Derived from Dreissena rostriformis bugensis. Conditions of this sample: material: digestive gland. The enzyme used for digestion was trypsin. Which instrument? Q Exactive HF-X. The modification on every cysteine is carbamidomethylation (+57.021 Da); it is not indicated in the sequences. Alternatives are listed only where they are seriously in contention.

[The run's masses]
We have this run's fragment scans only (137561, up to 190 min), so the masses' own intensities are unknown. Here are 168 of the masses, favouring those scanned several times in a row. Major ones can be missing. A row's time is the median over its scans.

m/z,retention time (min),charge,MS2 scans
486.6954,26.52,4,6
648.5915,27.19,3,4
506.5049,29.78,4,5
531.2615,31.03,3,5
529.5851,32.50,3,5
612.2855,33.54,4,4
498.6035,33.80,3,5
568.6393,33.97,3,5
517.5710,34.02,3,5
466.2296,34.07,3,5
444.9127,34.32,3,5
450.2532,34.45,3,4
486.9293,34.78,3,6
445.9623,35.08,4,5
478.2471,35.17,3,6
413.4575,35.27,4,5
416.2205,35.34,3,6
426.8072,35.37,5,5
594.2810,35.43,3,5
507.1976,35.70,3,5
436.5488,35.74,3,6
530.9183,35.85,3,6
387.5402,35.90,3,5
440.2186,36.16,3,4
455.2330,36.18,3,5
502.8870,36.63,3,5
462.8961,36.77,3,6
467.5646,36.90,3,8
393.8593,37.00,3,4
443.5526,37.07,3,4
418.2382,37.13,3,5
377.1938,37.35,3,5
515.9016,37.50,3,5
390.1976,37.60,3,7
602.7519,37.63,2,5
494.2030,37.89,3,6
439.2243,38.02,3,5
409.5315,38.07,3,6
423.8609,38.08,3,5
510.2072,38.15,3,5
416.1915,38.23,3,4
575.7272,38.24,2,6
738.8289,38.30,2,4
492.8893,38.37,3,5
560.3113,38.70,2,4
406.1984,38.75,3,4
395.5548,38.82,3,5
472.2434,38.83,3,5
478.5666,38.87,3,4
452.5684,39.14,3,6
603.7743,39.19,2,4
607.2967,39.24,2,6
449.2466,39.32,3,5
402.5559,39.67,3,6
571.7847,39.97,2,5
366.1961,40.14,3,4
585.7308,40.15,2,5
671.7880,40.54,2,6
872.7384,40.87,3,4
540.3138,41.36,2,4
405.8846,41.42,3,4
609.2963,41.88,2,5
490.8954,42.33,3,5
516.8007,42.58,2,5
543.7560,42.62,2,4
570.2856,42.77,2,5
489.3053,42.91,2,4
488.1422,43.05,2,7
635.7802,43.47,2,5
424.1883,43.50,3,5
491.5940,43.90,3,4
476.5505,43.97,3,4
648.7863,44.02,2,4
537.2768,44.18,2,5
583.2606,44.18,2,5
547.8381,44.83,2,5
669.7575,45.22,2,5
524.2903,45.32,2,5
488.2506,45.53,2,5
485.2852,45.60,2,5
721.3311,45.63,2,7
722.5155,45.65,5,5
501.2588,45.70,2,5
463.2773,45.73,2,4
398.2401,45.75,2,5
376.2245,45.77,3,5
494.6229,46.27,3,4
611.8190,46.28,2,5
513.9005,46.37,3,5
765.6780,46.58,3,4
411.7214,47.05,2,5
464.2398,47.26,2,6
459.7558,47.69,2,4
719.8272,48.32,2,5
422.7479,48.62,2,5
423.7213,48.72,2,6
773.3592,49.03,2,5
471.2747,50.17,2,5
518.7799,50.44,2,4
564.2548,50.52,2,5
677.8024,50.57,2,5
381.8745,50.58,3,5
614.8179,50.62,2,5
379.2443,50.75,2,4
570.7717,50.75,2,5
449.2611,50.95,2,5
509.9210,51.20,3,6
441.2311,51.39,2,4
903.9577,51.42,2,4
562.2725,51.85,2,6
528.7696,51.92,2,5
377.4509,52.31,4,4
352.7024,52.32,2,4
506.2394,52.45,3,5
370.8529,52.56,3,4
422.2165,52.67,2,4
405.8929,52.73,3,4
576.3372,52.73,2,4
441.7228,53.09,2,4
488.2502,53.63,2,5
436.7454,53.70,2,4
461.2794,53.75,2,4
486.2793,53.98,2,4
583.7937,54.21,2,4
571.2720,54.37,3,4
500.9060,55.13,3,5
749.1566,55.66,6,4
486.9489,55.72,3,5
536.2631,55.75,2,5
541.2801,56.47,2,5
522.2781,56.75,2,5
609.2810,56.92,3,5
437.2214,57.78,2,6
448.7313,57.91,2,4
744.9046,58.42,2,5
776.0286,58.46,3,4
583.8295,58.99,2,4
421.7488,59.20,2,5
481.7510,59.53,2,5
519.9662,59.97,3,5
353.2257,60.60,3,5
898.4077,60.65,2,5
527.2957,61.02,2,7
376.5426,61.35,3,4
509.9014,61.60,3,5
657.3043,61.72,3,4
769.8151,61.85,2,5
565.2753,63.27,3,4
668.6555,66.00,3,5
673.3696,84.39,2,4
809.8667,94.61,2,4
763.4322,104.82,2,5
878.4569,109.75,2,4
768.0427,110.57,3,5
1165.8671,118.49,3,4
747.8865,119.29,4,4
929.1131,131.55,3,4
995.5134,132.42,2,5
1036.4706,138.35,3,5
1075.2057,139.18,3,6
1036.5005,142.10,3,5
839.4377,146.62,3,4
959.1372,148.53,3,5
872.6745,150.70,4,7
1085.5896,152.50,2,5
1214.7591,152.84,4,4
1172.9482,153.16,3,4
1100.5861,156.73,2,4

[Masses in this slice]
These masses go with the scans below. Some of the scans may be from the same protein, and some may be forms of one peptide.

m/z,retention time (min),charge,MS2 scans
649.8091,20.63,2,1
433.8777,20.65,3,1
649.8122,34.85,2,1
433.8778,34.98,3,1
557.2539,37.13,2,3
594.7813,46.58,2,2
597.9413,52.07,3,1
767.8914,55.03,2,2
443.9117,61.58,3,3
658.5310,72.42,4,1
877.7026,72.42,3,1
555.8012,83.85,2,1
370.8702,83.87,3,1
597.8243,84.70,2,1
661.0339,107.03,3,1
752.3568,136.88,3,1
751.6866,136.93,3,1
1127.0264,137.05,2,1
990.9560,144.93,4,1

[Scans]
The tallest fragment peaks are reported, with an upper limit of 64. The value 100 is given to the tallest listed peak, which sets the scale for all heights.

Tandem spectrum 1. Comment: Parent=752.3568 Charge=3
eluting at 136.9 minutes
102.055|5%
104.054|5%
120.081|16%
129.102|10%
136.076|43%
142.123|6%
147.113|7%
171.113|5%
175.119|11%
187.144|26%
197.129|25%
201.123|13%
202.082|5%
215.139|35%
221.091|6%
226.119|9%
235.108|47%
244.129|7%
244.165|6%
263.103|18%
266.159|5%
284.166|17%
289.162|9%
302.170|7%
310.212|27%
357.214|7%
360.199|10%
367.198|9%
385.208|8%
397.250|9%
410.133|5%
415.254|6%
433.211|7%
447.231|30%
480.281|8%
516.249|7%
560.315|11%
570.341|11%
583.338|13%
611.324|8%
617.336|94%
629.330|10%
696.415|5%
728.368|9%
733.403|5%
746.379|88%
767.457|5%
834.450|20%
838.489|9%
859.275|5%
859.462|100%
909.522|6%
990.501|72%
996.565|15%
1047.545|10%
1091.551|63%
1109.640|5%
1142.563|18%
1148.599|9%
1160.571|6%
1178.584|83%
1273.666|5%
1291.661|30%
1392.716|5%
Leading candidate: DFYGSSGDADELSAAAIWLHK picked at isotope +2
Est. probability: 99%
Source protein: Endoglucanase (DPMN_047833, A0A9D4HZI6, Dreissena polymorpha)
What each peak is: 102.055 -> immonium E, 120.081 -> immonium F, 129.102 -> y1-H2O, 136.076 -> immonium Y, 147.113 -> y1, 235.108 -> a2, 263.103 -> b2, 266.159 -> y2-H2O, 284.166 -> y2, 397.250 -> y3, 583.338 -> y4, 611.324 -> y11-NH3^2+, 696.415 -> y5, 767.457 -> y6, 838.489 -> y7, 909.522 -> y8, 996.565 -> y9, 1109.640 -> y10

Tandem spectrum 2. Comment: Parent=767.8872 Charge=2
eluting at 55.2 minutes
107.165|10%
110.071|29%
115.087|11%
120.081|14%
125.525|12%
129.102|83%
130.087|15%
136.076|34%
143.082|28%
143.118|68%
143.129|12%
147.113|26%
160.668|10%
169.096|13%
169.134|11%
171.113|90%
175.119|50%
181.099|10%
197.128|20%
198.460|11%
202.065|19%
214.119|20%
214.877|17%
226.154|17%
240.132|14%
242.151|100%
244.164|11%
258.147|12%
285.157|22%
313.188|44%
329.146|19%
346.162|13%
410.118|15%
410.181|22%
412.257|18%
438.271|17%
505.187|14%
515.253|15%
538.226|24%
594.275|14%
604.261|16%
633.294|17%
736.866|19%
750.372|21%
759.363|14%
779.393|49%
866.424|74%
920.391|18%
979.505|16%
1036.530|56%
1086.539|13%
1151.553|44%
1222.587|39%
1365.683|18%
Leading candidate: AVAAADGLSPDEYKK
Est. probability: 99%
Source protein: Endoglucanase (DPMN_047833, A0A9D4HZI6, Dreissena polymorpha)
What each peak is: 115.087 -> internal-AA-CO, 129.102 -> y1-H2O, 130.087 -> y1-NH3, 136.076 -> immonium Y, 143.082 -> internal-AA, 143.118 -> a2, 147.113 -> y1, 171.113 -> b2, 214.119 -> internal-AAA, 240.132 -> internal-GLS-H2O, 242.151 -> b3, 258.147 -> internal-GLS, 313.188 -> b4, 329.146 -> internal-AAAD, 438.271 -> y3, 779.393 -> y6, 866.424 -> y7, 979.505 -> y8, 1036.530 -> y9, 1151.553 -> y10, 1222.587 -> y11

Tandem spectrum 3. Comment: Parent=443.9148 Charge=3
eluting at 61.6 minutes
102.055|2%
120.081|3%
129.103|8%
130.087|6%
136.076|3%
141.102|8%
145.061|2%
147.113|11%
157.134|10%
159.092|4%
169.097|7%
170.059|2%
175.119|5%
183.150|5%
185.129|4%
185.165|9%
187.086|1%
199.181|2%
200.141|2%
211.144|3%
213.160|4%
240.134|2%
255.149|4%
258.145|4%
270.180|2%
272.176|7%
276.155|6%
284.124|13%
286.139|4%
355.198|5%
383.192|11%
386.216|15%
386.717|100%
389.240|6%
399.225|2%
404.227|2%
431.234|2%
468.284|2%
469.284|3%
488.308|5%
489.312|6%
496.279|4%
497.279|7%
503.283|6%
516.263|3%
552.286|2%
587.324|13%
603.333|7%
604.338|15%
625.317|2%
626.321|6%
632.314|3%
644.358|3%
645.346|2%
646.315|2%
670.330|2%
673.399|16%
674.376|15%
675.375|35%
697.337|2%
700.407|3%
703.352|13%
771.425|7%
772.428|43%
Leading candidate: unidentified

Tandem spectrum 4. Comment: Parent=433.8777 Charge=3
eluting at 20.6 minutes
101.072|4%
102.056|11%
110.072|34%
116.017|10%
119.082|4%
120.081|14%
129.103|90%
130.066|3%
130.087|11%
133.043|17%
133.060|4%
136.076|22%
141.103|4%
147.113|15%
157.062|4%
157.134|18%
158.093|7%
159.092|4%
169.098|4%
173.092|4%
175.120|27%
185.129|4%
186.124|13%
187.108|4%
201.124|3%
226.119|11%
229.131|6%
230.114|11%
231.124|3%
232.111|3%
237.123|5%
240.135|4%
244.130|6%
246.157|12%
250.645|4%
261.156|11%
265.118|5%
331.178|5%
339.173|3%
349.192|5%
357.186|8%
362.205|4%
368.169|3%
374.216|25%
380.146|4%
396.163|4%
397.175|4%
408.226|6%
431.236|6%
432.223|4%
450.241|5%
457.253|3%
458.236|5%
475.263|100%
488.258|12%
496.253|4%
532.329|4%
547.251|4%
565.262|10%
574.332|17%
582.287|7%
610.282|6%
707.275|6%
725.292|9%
Leading candidate: GKYTDCVTQAR picked at isotope +1
Est. probability: 99%
Source protein: Endoglucanase (DPMN_047833, A0A9D4HZI6, Dreissena polymorpha)
What each peak is: 101.072 -> immonium Q, 133.043 -> immonium C(cam), 136.076 -> immonium Y, 158.093 -> y1-NH3, 169.098 -> b2-NH3, 175.120 -> y1, 186.124 -> b2, 201.124 -> internal-VT, 229.131 -> y2-NH3, 230.114 -> internal-TQ, 237.123 -> internal-YT-CO, 246.157 -> y2, 265.118 -> internal-YT, 331.178 -> b3-H2O, 357.186 -> y3-NH3, 374.216 -> y3, 380.146 -> internal-YTD, 432.223 -> b4-H2O, 450.241 -> b4, 457.253 -> y4-H2O, 458.236 -> y4-NH3, 475.263 -> y4, 547.251 -> b5-H2O, 565.262 -> b5, 574.332 -> y5, 725.292 -> b6

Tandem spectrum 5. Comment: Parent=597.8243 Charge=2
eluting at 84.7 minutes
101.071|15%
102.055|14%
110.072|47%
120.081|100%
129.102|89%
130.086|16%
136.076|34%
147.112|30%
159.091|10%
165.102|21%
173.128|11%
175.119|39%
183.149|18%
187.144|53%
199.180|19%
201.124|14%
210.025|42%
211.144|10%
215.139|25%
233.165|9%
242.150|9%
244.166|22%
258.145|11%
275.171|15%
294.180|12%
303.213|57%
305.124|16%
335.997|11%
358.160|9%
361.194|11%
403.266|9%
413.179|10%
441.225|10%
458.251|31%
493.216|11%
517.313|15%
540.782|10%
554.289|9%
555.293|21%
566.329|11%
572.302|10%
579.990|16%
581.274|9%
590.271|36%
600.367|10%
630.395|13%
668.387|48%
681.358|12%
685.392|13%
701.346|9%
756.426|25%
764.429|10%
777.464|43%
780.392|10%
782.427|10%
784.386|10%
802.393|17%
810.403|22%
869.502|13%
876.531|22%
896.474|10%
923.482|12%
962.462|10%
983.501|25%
Leading candidate: LPSNNPIPWR picked at isotope +1
Est. probability: 99%
Source protein: Endoglucanase (DPMN_047833, A0A9D4HZI6, Dreissena polymorpha)
What each peak is: 159.091 -> immonium W, 175.119 -> y1, 183.149 -> a2, 211.144 -> b2, 361.194 -> y2, 441.225 -> y3-NH3, 458.251 -> y3, 540.782 -> y9^2+, 668.387 -> y5, 782.427 -> y6, 896.474 -> y7, 983.501 -> y8

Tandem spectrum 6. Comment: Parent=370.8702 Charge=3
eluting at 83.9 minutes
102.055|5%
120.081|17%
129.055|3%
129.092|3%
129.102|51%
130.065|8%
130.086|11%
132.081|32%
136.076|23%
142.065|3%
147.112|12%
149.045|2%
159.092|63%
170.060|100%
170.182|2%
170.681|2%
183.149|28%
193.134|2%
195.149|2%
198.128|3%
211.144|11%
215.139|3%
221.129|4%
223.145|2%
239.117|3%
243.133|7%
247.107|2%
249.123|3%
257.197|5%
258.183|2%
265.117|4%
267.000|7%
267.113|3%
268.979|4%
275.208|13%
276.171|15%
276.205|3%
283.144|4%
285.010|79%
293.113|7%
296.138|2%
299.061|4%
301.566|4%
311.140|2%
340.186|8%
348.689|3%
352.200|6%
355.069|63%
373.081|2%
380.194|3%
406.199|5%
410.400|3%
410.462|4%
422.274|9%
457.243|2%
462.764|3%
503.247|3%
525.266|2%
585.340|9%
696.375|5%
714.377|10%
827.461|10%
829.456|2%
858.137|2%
Leading candidate: WPLEYFKK
Est. probability: 99%
Source protein: Endoglucanase (DPMN_047833, A0A9D4HZI6, Dreissena polymorpha)
What each peak is: 102.055 -> immonium E, 120.081 -> immonium F, 129.102 -> y1-H2O, 130.086 -> y1-NH3, 136.076 -> immonium Y, 147.112 -> y1, 159.092 -> immonium W, 257.197 -> y2-H2O, 258.183 -> y2-NH3, 275.208 -> y2, 340.186 -> internal-PLE, 348.689 -> y5-H2O^2+, 406.199 -> internal-LEY, 422.274 -> y3, 462.764 -> y7^2+, 503.247 -> internal-PLEY, 585.340 -> y4, 696.375 -> y5-H2O, 714.377 -> y5, 827.461 -> y6

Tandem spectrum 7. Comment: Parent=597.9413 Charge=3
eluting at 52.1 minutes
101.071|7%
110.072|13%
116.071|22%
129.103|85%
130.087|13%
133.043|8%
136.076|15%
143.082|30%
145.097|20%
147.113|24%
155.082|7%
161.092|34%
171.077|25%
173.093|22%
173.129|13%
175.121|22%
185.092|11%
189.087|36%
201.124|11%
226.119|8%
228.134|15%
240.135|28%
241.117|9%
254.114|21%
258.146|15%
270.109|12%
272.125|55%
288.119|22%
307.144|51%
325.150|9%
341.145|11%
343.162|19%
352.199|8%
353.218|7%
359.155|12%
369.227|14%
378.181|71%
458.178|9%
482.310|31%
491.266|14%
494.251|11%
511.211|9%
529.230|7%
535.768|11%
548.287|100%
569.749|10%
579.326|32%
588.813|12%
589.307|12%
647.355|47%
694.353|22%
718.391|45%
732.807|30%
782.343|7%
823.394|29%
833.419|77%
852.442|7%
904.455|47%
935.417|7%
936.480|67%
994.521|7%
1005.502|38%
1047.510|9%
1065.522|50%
Leading candidate: GGLVGGPDQGDNYDDRR picked at isotope +1
Est. probability: 65%
Source protein: Endoglucanase (DPMN_047833, A0A9D4HZI6, Dreissena polymorpha), if the peptide is right
What each peak is: 101.071 -> immonium Q, 136.076 -> immonium Y, 175.121 -> y1, 228.134 -> b3, 569.749 -> y9^2+, 732.807 -> y13^2+, 782.343 -> y14^2+, 935.417 -> b11-H2O

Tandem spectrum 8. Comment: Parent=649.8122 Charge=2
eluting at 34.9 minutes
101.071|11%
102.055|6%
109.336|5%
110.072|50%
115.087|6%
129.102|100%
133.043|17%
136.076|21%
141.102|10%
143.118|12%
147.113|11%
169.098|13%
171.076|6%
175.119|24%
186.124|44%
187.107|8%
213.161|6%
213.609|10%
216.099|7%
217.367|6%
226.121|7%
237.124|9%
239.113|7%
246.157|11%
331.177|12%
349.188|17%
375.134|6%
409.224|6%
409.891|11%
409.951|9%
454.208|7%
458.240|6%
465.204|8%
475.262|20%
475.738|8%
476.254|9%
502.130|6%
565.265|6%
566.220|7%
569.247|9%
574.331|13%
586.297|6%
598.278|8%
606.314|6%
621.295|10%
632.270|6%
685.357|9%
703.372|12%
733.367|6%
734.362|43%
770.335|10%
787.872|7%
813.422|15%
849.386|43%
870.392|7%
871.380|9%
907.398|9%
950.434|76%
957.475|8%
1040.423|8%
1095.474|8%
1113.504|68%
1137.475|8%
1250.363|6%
Leading candidate: GKYTDCVTQAR
Est. probability: 99%
Source protein: Endoglucanase (DPMN_047833, A0A9D4HZI6, Dreissena polymorpha)
What each peak is: 101.071 -> immonium Q, 133.043 -> immonium C(cam), 136.076 -> immonium Y, 169.098 -> b2-NH3, 175.119 -> y1, 186.124 -> b2, 246.157 -> y2, 331.177 -> b3-H2O, 349.188 -> b3, 375.134 -> internal-DCV, 454.208 -> b8-H2O^2+, 458.240 -> y4-NH3, 475.262 -> y4, 565.265 -> b5, 574.331 -> y5, 621.295 -> y10^2+, 734.362 -> y6, 849.386 -> y7, 907.398 -> b8-H2O, 950.434 -> y8, 1095.474 -> y9-H2O, 1113.504 -> y9

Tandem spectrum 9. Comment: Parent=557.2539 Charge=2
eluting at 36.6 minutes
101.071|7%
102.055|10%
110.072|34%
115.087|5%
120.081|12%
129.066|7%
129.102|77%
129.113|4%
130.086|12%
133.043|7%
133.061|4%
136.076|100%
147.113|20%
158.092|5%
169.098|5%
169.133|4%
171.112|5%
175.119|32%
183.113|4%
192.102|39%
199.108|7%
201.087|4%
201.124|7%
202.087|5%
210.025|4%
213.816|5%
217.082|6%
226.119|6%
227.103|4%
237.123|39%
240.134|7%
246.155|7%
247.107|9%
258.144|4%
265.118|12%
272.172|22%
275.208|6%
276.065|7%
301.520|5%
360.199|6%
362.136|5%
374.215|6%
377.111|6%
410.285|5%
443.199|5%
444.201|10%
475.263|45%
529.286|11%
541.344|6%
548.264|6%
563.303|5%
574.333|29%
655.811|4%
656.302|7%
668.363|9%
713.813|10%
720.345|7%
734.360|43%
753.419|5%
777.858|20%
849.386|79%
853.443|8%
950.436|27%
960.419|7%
Compared with scan 8, this peptide measures about 185.12 Da lighter. The peaks in common include that scan's y1, y2, y4, y5, y6, y7 and y8.
Leading candidate: YTDCVTQAR
Est. probability: 99%
Source protein: Endoglucanase (DPMN_047833, A0A9D4HZI6, Dreissena polymorpha)
What each peak is: 101.071 -> immonium Q, 129.113 -> immonium R, 133.043 -> immonium C(cam), 136.076 -> immonium Y, 158.092 -> y1-NH3, 175.119 -> y1, 183.113 -> internal-VT-H2O, 201.124 -> internal-VT, 217.082 -> internal-TD, 237.123 -> a2, 246.155 -> y2, 247.107 -> b2-H2O, 265.118 -> b2, 276.065 -> internal-DC, 362.136 -> b3-H2O, 374.215 -> y3, 377.111 -> internal-TDC, 475.263 -> y4, 574.333 -> y5, 734.360 -> y6, 849.386 -> y7, 950.436 -> y8

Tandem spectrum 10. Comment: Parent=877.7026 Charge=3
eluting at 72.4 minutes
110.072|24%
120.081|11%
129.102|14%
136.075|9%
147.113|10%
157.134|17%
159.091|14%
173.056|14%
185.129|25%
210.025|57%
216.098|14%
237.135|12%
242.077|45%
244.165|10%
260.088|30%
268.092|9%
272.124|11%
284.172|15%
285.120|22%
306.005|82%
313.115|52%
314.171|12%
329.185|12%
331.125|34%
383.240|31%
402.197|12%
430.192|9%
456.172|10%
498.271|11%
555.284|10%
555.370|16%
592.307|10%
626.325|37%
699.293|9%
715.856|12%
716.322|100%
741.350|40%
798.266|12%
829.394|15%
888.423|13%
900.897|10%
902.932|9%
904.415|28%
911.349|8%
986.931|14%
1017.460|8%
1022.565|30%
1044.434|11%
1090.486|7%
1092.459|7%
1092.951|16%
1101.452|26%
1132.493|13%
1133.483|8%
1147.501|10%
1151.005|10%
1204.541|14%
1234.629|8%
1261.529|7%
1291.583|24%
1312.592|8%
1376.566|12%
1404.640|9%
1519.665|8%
Leading candidate: GDSAVNDGDSGHDLSGGWYDAGDHVK
Est. probability: 99%
Source protein: Endoglucanase (DPMN_047833, A0A9D4HZI6, Dreissena polymorpha)
What each peak is: 110.072 -> immonium H, 129.102 -> y1-H2O, 136.075 -> immonium Y, 147.113 -> y1, 159.091 -> immonium W, 173.056 -> b2, 237.135 -> internal-HV, 242.077 -> b3-H2O, 260.088 -> b3, 313.115 -> b4-H2O, 331.125 -> b4, 383.240 -> y3, 402.197 -> a5, 430.192 -> b5, 498.271 -> y4, 555.284 -> y5, 626.325 -> y6, 741.350 -> y7, 900.897 -> y17^2+, 904.415 -> y8, 986.931 -> y19^2+, 1044.434 -> y20^2+, 1090.486 -> y9, 1092.459 -> y21-H2O^2+, 1092.951 -> y21-NH3^2+, 1101.452 -> y21^2+, 1147.501 -> y10, 1151.005 -> y22^2+, 1204.541 -> y11, 1291.583 -> y12, 1404.640 -> y13, 1519.665 -> y14

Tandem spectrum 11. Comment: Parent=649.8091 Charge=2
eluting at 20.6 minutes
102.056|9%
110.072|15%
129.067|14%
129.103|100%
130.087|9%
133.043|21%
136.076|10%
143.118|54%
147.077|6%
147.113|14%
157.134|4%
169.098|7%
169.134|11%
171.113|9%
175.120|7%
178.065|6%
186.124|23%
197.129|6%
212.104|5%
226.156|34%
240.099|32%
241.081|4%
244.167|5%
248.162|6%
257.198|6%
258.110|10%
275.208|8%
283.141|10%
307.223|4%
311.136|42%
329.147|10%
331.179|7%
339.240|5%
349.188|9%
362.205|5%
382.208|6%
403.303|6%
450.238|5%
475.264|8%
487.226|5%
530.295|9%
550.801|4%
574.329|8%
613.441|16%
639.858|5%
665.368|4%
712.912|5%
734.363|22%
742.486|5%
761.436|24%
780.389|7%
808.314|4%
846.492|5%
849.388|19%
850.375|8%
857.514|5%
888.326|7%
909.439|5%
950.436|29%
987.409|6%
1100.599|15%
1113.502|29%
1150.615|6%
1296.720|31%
The same precursor as scan 8, but 14 min earlier. The peaks in common include that scan's b3, y1, y4, y5, y6, y7, y8 and y9.
Leading candidate: GKYTDCVTQAR
Est. probability: 99%
Source protein: Endoglucanase (DPMN_047833, A0A9D4HZI6, Dreissena polymorpha)
What each peak is: 133.043 -> immonium C(cam), 136.076 -> immonium Y, 169.098 -> b2-NH3, 175.120 -> y1, 186.124 -> b2, 331.179 -> b3-H2O, 349.188 -> b3, 450.238 -> b4, 475.264 -> y4, 574.329 -> y5, 734.363 -> y6, 849.388 -> y7, 950.436 -> y8, 1113.502 -> y9

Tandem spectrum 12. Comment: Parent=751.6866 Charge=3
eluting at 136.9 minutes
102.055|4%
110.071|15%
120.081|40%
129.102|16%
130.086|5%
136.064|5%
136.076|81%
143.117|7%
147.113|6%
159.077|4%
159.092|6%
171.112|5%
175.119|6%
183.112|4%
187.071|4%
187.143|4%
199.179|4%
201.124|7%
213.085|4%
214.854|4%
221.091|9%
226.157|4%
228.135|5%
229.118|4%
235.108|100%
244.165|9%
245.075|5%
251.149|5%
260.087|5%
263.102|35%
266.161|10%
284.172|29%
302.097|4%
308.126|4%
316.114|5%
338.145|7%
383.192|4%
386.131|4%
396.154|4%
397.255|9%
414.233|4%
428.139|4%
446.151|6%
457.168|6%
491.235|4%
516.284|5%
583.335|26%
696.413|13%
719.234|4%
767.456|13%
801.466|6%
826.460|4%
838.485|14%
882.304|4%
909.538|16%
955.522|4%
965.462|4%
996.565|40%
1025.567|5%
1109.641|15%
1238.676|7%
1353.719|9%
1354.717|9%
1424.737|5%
Leading candidate: DFYGSSGDADELSAAAIWLHK
Est. probability: 99%
Source protein: Endoglucanase (DPMN_047833, A0A9D4HZI6, Dreissena polymorpha)
What each peak is: 102.055 -> immonium E, 110.071 -> immonium H, 120.081 -> immonium F, 129.102 -> y1-H2O, 130.086 -> y1-NH3, 136.076 -> immonium Y, 147.113 -> y1, 159.077 -> internal-SA, 159.092 -> immonium W, 183.112 -> internal-LS-H2O, 187.071 -> internal-DA, 201.124 -> internal-LS, 221.091 -> internal-YG, 235.108 -> a2, 245.075 -> internal-DE, 251.149 -> internal-LH, 260.087 -> internal-SGD, 263.102 -> b2, 266.161 -> y2-H2O, 284.172 -> y2, 302.097 -> internal-DAD, 308.126 -> internal-YGS, 316.114 -> internal-ADE, 397.255 -> y3, 583.335 -> y4, 696.413 -> y5, 767.456 -> y6, 838.485 -> y7, 909.538 -> y8, 996.565 -> y9, 1109.641 -> y10, 1238.676 -> y11, 1353.719 -> y12, 1354.717 -> y12 isotope, 1424.737 -> y13

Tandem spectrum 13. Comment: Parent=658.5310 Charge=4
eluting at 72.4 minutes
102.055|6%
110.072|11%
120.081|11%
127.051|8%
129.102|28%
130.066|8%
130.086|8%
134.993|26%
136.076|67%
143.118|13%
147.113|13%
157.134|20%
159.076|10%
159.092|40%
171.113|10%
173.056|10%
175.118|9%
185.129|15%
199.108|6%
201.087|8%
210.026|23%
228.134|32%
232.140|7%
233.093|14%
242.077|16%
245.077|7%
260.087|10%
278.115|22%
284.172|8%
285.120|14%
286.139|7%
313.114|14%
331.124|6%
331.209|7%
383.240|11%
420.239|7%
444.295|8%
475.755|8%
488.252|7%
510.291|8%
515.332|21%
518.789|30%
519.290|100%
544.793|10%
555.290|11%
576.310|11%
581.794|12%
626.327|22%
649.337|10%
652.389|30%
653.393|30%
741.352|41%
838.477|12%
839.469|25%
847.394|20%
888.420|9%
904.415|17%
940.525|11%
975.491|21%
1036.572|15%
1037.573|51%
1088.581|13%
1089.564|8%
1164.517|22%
Same neutral mass as scan 10, in a different charge state and at about the same time. Shared peaks include that scan's b3, b4, y1, y3, y5, y6, y7 and y8.
Leading candidate: GDSAVNDGDSGHDLSGGWYDAGDHVK
Est. probability: 90%
Source protein: Endoglucanase (DPMN_047833, A0A9D4HZI6, Dreissena polymorpha)
What each peak is: 110.072 -> immonium H, 129.102 -> y1-H2O, 130.086 -> y1-NH3, 136.076 -> immonium Y, 147.113 -> y1, 159.092 -> immonium W, 173.056 -> b2, 242.077 -> b3-H2O, 260.087 -> b3, 313.114 -> b4-H2O, 331.124 -> b4, 383.240 -> y3, 555.290 -> y5, 626.327 -> y6, 741.352 -> y7, 904.415 -> y8
Probable co-eluting peptide: YNPTWHAIVGR (2+, m/z 657.34): 175.118 -> y1, 232.140 -> y2, 278.115 -> b2, 331.209 -> y3, 444.295 -> y4, 515.332 -> y5, 652.389 -> y6, 1036.572 -> y9

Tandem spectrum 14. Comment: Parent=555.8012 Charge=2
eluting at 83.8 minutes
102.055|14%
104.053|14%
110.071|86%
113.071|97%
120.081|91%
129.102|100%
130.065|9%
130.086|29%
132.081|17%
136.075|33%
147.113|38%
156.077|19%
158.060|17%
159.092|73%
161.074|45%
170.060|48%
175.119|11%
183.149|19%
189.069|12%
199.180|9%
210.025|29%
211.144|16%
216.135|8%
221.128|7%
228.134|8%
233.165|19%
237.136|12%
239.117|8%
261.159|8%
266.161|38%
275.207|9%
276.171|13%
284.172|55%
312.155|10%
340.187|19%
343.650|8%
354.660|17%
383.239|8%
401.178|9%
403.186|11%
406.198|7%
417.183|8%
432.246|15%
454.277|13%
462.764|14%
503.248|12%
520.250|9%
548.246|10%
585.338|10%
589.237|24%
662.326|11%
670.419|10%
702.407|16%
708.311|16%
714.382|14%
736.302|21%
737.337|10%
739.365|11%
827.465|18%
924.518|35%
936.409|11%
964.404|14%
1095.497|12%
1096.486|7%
The same neutral mass as scan 6, at another charge and at about the same time. Recurring here: that scan's y1, y2, y4, y5, y6 and y7^2+.
Leading candidate: WPLEYFKK
Est. probability: 95%
Source protein: Endoglucanase (DPMN_047833, A0A9D4HZI6, Dreissena polymorpha)
What each peak is: 102.055 -> immonium E, 120.081 -> immonium F, 129.102 -> y1-H2O, 130.086 -> y1-NH3, 136.075 -> immonium Y, 147.113 -> y1, 159.092 -> immonium W, 275.207 -> y2, 340.187 -> internal-PLE, 406.198 -> internal-LEY, 462.764 -> y7^2+, 503.248 -> internal-PLEY, 585.338 -> y4, 714.382 -> y5, 827.465 -> y6, 924.518 -> y7
Probable co-eluting peptide: GMEDRFPMFTAVHK (3+, m/z 555.93): 189.069 -> b2, 284.172 -> y2, 383.239 -> y3, 454.277 -> y4, 589.237 -> b5, 736.302 -> b6, 964.404 -> b8

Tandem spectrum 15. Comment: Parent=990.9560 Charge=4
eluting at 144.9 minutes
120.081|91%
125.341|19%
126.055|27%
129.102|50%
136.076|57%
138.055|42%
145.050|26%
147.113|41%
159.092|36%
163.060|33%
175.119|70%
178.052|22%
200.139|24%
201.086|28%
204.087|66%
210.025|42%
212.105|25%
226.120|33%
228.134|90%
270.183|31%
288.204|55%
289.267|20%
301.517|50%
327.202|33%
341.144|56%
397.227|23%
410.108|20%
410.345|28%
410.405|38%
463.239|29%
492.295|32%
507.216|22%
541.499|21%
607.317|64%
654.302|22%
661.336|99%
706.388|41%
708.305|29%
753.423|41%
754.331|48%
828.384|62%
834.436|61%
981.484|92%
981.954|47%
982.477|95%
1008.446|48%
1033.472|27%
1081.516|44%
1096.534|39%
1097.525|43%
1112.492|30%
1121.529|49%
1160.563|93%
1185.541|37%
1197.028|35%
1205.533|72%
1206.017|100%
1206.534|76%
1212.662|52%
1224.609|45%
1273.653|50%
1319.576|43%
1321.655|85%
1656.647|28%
Leading candidate: AEVESHTPTEWVVHNMNFDADIN[Deamidated]PGADFQVDFVAR picked at isotope +2
Est. probability: 50%
Other possibilities: AEVESHTPTEWVVHN[Deamidated]MNFDADINPGADFQVDFVAR picked at isotope +2, 15%; AEVESHTPTEWVVHNMN[Deamidated]FDADINPGADFQVDFVAR picked at isotope +2, 15%
Source protein: Endoglucanase (DPMN_047833, A0A9D4HZI6, Dreissena polymorpha)
What each peak is under the best match: 120.081 -> immonium F, 159.092 -> immonium W, 175.119 -> y1, 201.086 -> b2, 226.120 -> internal-PGA, 341.144 -> internal-N[Deamidated]PGA, 492.295 -> y4, 607.317 -> y5, 661.336 -> y12^2+, 706.388 -> y6, 754.331 -> b7, 834.436 -> y7, 1096.534 -> y9, 1112.492 -> b19^2+, 1197.028 -> b21-NH3^2+, 1205.533 -> b21^2+, 1224.609 -> y11, 1319.576 -> b23^2+, 1321.655 -> y12

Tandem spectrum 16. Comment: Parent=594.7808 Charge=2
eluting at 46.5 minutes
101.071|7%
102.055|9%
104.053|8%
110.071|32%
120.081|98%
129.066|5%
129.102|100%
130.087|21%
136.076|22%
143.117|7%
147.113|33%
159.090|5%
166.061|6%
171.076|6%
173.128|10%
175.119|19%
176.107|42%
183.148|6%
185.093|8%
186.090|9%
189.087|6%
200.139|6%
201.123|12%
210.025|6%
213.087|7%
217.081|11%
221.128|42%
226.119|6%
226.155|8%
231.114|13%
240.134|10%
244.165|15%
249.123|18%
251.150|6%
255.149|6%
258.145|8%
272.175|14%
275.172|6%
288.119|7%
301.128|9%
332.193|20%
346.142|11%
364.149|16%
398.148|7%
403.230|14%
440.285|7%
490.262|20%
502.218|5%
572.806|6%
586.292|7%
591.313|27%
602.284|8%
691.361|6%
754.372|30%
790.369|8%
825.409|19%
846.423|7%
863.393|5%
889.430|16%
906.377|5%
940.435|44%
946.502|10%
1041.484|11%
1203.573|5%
Leading candidate: FTDAYTSAGQK
Est. probability: 99%
Source protein: Endoglucanase (DPMN_047833, A0A9D4HZI6, Dreissena polymorpha)
What each peak is: 101.071 -> immonium Q, 120.081 -> immonium F, 129.066 -> internal-AG, 129.102 -> y1-H2O, 130.087 -> y1-NH3, 136.076 -> immonium Y, 147.113 -> y1, 171.076 -> internal-TS-H2O, 189.087 -> internal-TS, 217.081 -> internal-TD, 221.128 -> a2, 231.114 -> b2-H2O, 249.123 -> b2, 258.145 -> y2-NH3, 275.172 -> y2, 288.119 -> internal-TDA, 332.193 -> y3, 346.142 -> b3-H2O, 364.149 -> b3, 403.230 -> y4, 490.262 -> y5, 591.313 -> y6, 754.372 -> y7, 825.409 -> y8, 940.435 -> y9, 1041.484 -> y10

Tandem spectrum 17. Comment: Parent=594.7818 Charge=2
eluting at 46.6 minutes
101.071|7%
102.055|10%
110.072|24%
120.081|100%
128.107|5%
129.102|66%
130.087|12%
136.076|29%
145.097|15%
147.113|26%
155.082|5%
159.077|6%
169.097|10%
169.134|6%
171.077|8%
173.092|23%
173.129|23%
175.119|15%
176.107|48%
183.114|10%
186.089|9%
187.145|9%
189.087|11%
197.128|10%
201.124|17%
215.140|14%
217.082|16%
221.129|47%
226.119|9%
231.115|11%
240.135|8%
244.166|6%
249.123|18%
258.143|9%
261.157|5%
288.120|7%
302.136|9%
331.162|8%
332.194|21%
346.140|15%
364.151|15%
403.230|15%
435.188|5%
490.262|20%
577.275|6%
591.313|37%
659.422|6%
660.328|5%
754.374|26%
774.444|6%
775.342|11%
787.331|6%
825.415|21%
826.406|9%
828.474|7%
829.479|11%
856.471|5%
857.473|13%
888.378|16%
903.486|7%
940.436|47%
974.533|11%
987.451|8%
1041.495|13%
Same precursor as scan 16 and at about the same time. The peaks in common include scan 16's y3, y4, y5, y6, y7, y8, y9 and y10.
Leading candidate: FTDAYTSAGQK
Est. probability: 99%
Source protein: Endoglucanase (DPMN_047833, A0A9D4HZI6, Dreissena polymorpha)
What each peak is: 101.071 -> immonium Q, 120.081 -> immonium F, 129.102 -> y1-H2O, 130.087 -> y1-NH3, 136.076 -> immonium Y, 147.113 -> y1, 159.077 -> internal-SA, 171.077 -> internal-TS-H2O, 186.089 -> internal-GQ, 189.087 -> internal-TS, 217.082 -> internal-TD, 221.129 -> a2, 231.115 -> b2-H2O, 249.123 -> b2, 258.143 -> y2-NH3, 288.120 -> internal-TDA, 332.194 -> y3, 346.140 -> b3-H2O, 364.151 -> b3, 403.230 -> y4, 435.188 -> b4, 490.262 -> y5, 591.313 -> y6, 754.374 -> y7, 825.415 -> y8, 940.436 -> y9, 1041.495 -> y10

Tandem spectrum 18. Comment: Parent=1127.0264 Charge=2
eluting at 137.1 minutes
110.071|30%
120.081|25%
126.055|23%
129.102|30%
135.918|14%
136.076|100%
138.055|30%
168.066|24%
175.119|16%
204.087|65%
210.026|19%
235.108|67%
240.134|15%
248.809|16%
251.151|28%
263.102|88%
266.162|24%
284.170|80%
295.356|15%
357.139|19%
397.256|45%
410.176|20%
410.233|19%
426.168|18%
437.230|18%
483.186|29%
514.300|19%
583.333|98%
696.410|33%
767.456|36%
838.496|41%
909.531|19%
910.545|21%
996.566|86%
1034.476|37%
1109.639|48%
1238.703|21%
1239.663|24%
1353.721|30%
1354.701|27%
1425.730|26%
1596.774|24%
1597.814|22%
Same neutral mass as scan 12, in a different charge state and at about the same time. Recurring here: scan 12's y5, y6, y7, y8, y9, y10, y11 and y12.
Leading candidate: DFYGSSGDADELSAAAIWLHK
Est. probability: 99%
Source protein: Endoglucanase (DPMN_047833, A0A9D4HZI6, Dreissena polymorpha)
What each peak is: 110.071 -> immonium H, 120.081 -> immonium F, 129.102 -> y1-H2O, 136.076 -> immonium Y, 235.108 -> a2, 251.151 -> internal-LH, 263.102 -> b2, 266.162 -> y2-H2O, 284.170 -> y2, 397.256 -> y3, 426.168 -> b3, 437.230 -> internal-WLH, 483.186 -> b4, 583.333 -> y4, 696.410 -> y5, 767.456 -> y6, 838.496 -> y7, 909.531 -> y8, 996.566 -> y9, 1109.639 -> y10, 1238.703 -> y11, 1353.721 -> y12, 1596.774 -> y15

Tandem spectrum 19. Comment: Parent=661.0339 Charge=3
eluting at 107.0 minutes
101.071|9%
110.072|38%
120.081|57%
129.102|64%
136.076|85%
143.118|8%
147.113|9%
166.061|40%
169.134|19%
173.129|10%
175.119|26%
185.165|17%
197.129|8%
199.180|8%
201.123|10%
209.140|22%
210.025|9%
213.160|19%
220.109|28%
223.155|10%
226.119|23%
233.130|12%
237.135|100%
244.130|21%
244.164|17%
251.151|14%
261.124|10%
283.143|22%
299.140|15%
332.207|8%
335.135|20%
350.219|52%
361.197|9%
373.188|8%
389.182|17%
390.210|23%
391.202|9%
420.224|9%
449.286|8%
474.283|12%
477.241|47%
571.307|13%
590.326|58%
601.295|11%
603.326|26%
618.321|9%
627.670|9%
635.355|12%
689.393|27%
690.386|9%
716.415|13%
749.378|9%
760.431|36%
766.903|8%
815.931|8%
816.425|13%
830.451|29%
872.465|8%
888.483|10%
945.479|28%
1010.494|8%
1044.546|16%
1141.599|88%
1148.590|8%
Leading candidate: VHLVFDKPVDNIEIWR picked at isotope +1
Est. probability: 90%
Source protein: Endoglucanase (DPMN_047833, A0A9D4HZI6, Dreissena polymorpha)
What each peak is: 110.072 -> immonium H, 120.081 -> immonium F, 169.134 -> internal-PV-CO, 175.119 -> y1, 185.165 -> internal-LV-CO, 197.129 -> internal-PV, 209.140 -> a2, 213.160 -> internal-LV, 223.155 -> internal-HL-CO, 237.135 -> b2, 244.130 -> internal-DK, 251.151 -> internal-HL, 332.207 -> b3-H2O, 350.219 -> b3, 361.197 -> y2, 449.286 -> b4, 474.283 -> y3, 571.307 -> y9^2+, 603.326 -> y4, 627.670 -> y15^3+, 635.355 -> y10^2+, 716.415 -> y5, 815.931 -> y13^2+, 816.425 -> y13^2+ isotope, 830.451 -> y6, 872.465 -> y14^2+, 945.479 -> y7, 1044.546 -> y8, 1141.599 -> y9

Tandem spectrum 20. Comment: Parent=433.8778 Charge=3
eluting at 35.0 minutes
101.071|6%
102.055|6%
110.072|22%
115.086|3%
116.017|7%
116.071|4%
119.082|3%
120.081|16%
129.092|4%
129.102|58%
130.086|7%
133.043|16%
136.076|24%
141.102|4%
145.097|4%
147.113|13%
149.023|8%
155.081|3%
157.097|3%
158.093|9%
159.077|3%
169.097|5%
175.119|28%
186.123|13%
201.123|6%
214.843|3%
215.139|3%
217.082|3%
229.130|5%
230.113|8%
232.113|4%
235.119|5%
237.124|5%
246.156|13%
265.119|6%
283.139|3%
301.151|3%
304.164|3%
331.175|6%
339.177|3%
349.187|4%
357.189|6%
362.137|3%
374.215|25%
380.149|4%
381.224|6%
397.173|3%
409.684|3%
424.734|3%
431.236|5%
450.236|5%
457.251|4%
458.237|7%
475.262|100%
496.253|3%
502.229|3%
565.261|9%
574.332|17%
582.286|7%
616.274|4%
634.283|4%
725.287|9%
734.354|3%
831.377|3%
Leading candidate: GKYTDCVTQAR picked at isotope +1
Est. probability: 99%
Source protein: Endoglucanase (DPMN_047833, A0A9D4HZI6, Dreissena polymorpha)
What each peak is: 101.071 -> immonium Q, 133.043 -> immonium C(cam), 136.076 -> immonium Y, 158.093 -> y1-NH3, 169.097 -> b2-NH3, 175.119 -> y1, 186.123 -> b2, 201.123 -> internal-VT, 217.082 -> internal-TD, 229.130 -> y2-NH3, 230.113 -> internal-TQ, 237.124 -> internal-YT-CO, 246.156 -> y2, 265.119 -> internal-YT, 283.139 -> internal-TQA-H2O, 301.151 -> internal-TQA, 331.175 -> b3-H2O, 349.187 -> b3, 357.189 -> y3-NH3, 374.215 -> y3, 450.236 -> b4, 457.251 -> y4-H2O, 458.237 -> y4-NH3, 475.262 -> y4, 565.261 -> b5, 574.332 -> y5, 725.287 -> b6, 734.354 -> y6, 831.377 -> y7-H2O

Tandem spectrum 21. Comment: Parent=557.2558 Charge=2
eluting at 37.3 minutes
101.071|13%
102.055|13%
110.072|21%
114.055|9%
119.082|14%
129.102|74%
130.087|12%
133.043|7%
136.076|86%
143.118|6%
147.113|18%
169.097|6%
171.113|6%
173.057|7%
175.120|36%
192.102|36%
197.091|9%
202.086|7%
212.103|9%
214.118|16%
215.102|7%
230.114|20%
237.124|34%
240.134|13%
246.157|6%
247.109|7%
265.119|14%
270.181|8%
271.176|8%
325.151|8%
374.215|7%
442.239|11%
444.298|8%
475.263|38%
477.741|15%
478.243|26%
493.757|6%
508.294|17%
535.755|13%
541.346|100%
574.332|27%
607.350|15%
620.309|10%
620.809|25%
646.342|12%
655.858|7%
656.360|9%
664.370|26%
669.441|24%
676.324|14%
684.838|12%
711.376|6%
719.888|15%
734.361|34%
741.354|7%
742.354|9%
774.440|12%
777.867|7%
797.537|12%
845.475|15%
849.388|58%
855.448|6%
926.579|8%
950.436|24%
Same precursor as scan 9. Shared peaks include scan 9's y1, y2, y3, y4, y5, y6, y7 and y8.
Leading candidate: YTDCVTQAR
Est. probability: 99%
Source protein: Endoglucanase (DPMN_047833, A0A9D4HZI6, Dreissena polymorpha)
What each peak is: 101.071 -> immonium Q, 133.043 -> immonium C(cam), 136.076 -> immonium Y, 175.120 -> y1, 237.124 -> a2, 246.157 -> y2, 247.109 -> b2-H2O, 265.119 -> b2, 374.215 -> y3, 475.263 -> y4, 574.332 -> y5, 734.361 -> y6, 849.388 -> y7, 950.436 -> y8

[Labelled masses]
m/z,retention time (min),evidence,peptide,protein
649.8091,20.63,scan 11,GKYTDCVTQAR,Endoglucanase (A0A9D4HZI6)
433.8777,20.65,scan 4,GKYTDCVTQAR picked at isotope +1,Endoglucanase (A0A9D4HZI6)
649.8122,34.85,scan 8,GKYTDCVTQAR,Endoglucanase (A0A9D4HZI6)
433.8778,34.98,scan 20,GKYTDCVTQAR picked at isotope +1,Endoglucanase (A0A9D4HZI6)
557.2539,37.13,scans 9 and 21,YTDCVTQAR,Endoglucanase (A0A9D4HZI6)
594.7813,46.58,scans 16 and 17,FTDAYTSAGQK,Endoglucanase (A0A9D4HZI6)
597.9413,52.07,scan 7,GGLVGGPDQGDNYDDRR picked at isotope +1 (uncertain),"Endoglucanase (A0A9D4HZI6), if the peptide is right"
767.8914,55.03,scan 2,AVAAADGLSPDEYKK,Endoglucanase (A0A9D4HZI6)
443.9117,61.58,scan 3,no label,-
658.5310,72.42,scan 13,GDSAVNDGDSGHDLSGGWYDAGDHVK,Endoglucanase (A0A9D4HZI6)
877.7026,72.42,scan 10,GDSAVNDGDSGHDLSGGWYDAGDHVK,Endoglucanase (A0A9D4HZI6)
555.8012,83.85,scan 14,WPLEYFKK,Endoglucanase (A0A9D4HZI6)
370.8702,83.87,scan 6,WPLEYFKK,Endoglucanase (A0A9D4HZI6)
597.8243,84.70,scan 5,LPSNNPIPWR picked at isotope +1,Endoglucanase (A0A9D4HZI6)
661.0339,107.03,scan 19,VHLVFDKPVDNIEIWR picked at isotope +1,Endoglucanase (A0A9D4HZI6)
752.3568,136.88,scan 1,DFYGSSGDADELSAAAIWLHK picked at isotope +2,Endoglucanase (A0A9D4HZI6)
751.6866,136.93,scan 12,DFYGSSGDADELSAAAIWLHK,Endoglucanase (A0A9D4HZI6)
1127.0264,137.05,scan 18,DFYGSSGDADELSAAAIWLHK,Endoglucanase (A0A9D4HZI6)
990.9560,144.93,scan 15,AEVESHTPTEWVVHNMNFDADIN[Deamidated]PGADFQVDFVAR picked at isotope +2 (uncertain),Endoglucanase (A0A9D4HZI6)

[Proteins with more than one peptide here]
- Scans 1, 2, 4, 5, 6, 8, 9, 10, 11, 12, 13, 14, 15, 16, 17, 18, 19, 20 and 21: 10 peptides of Endoglucanase (DPMN_047833, A0A9D4HZI6, Dreissena polymorpha). These scans cover residues 45-95, 174-209, 228-238, 247-254, 345-376 and 465-479 of its 594 residues. Scan 7 may belong here too.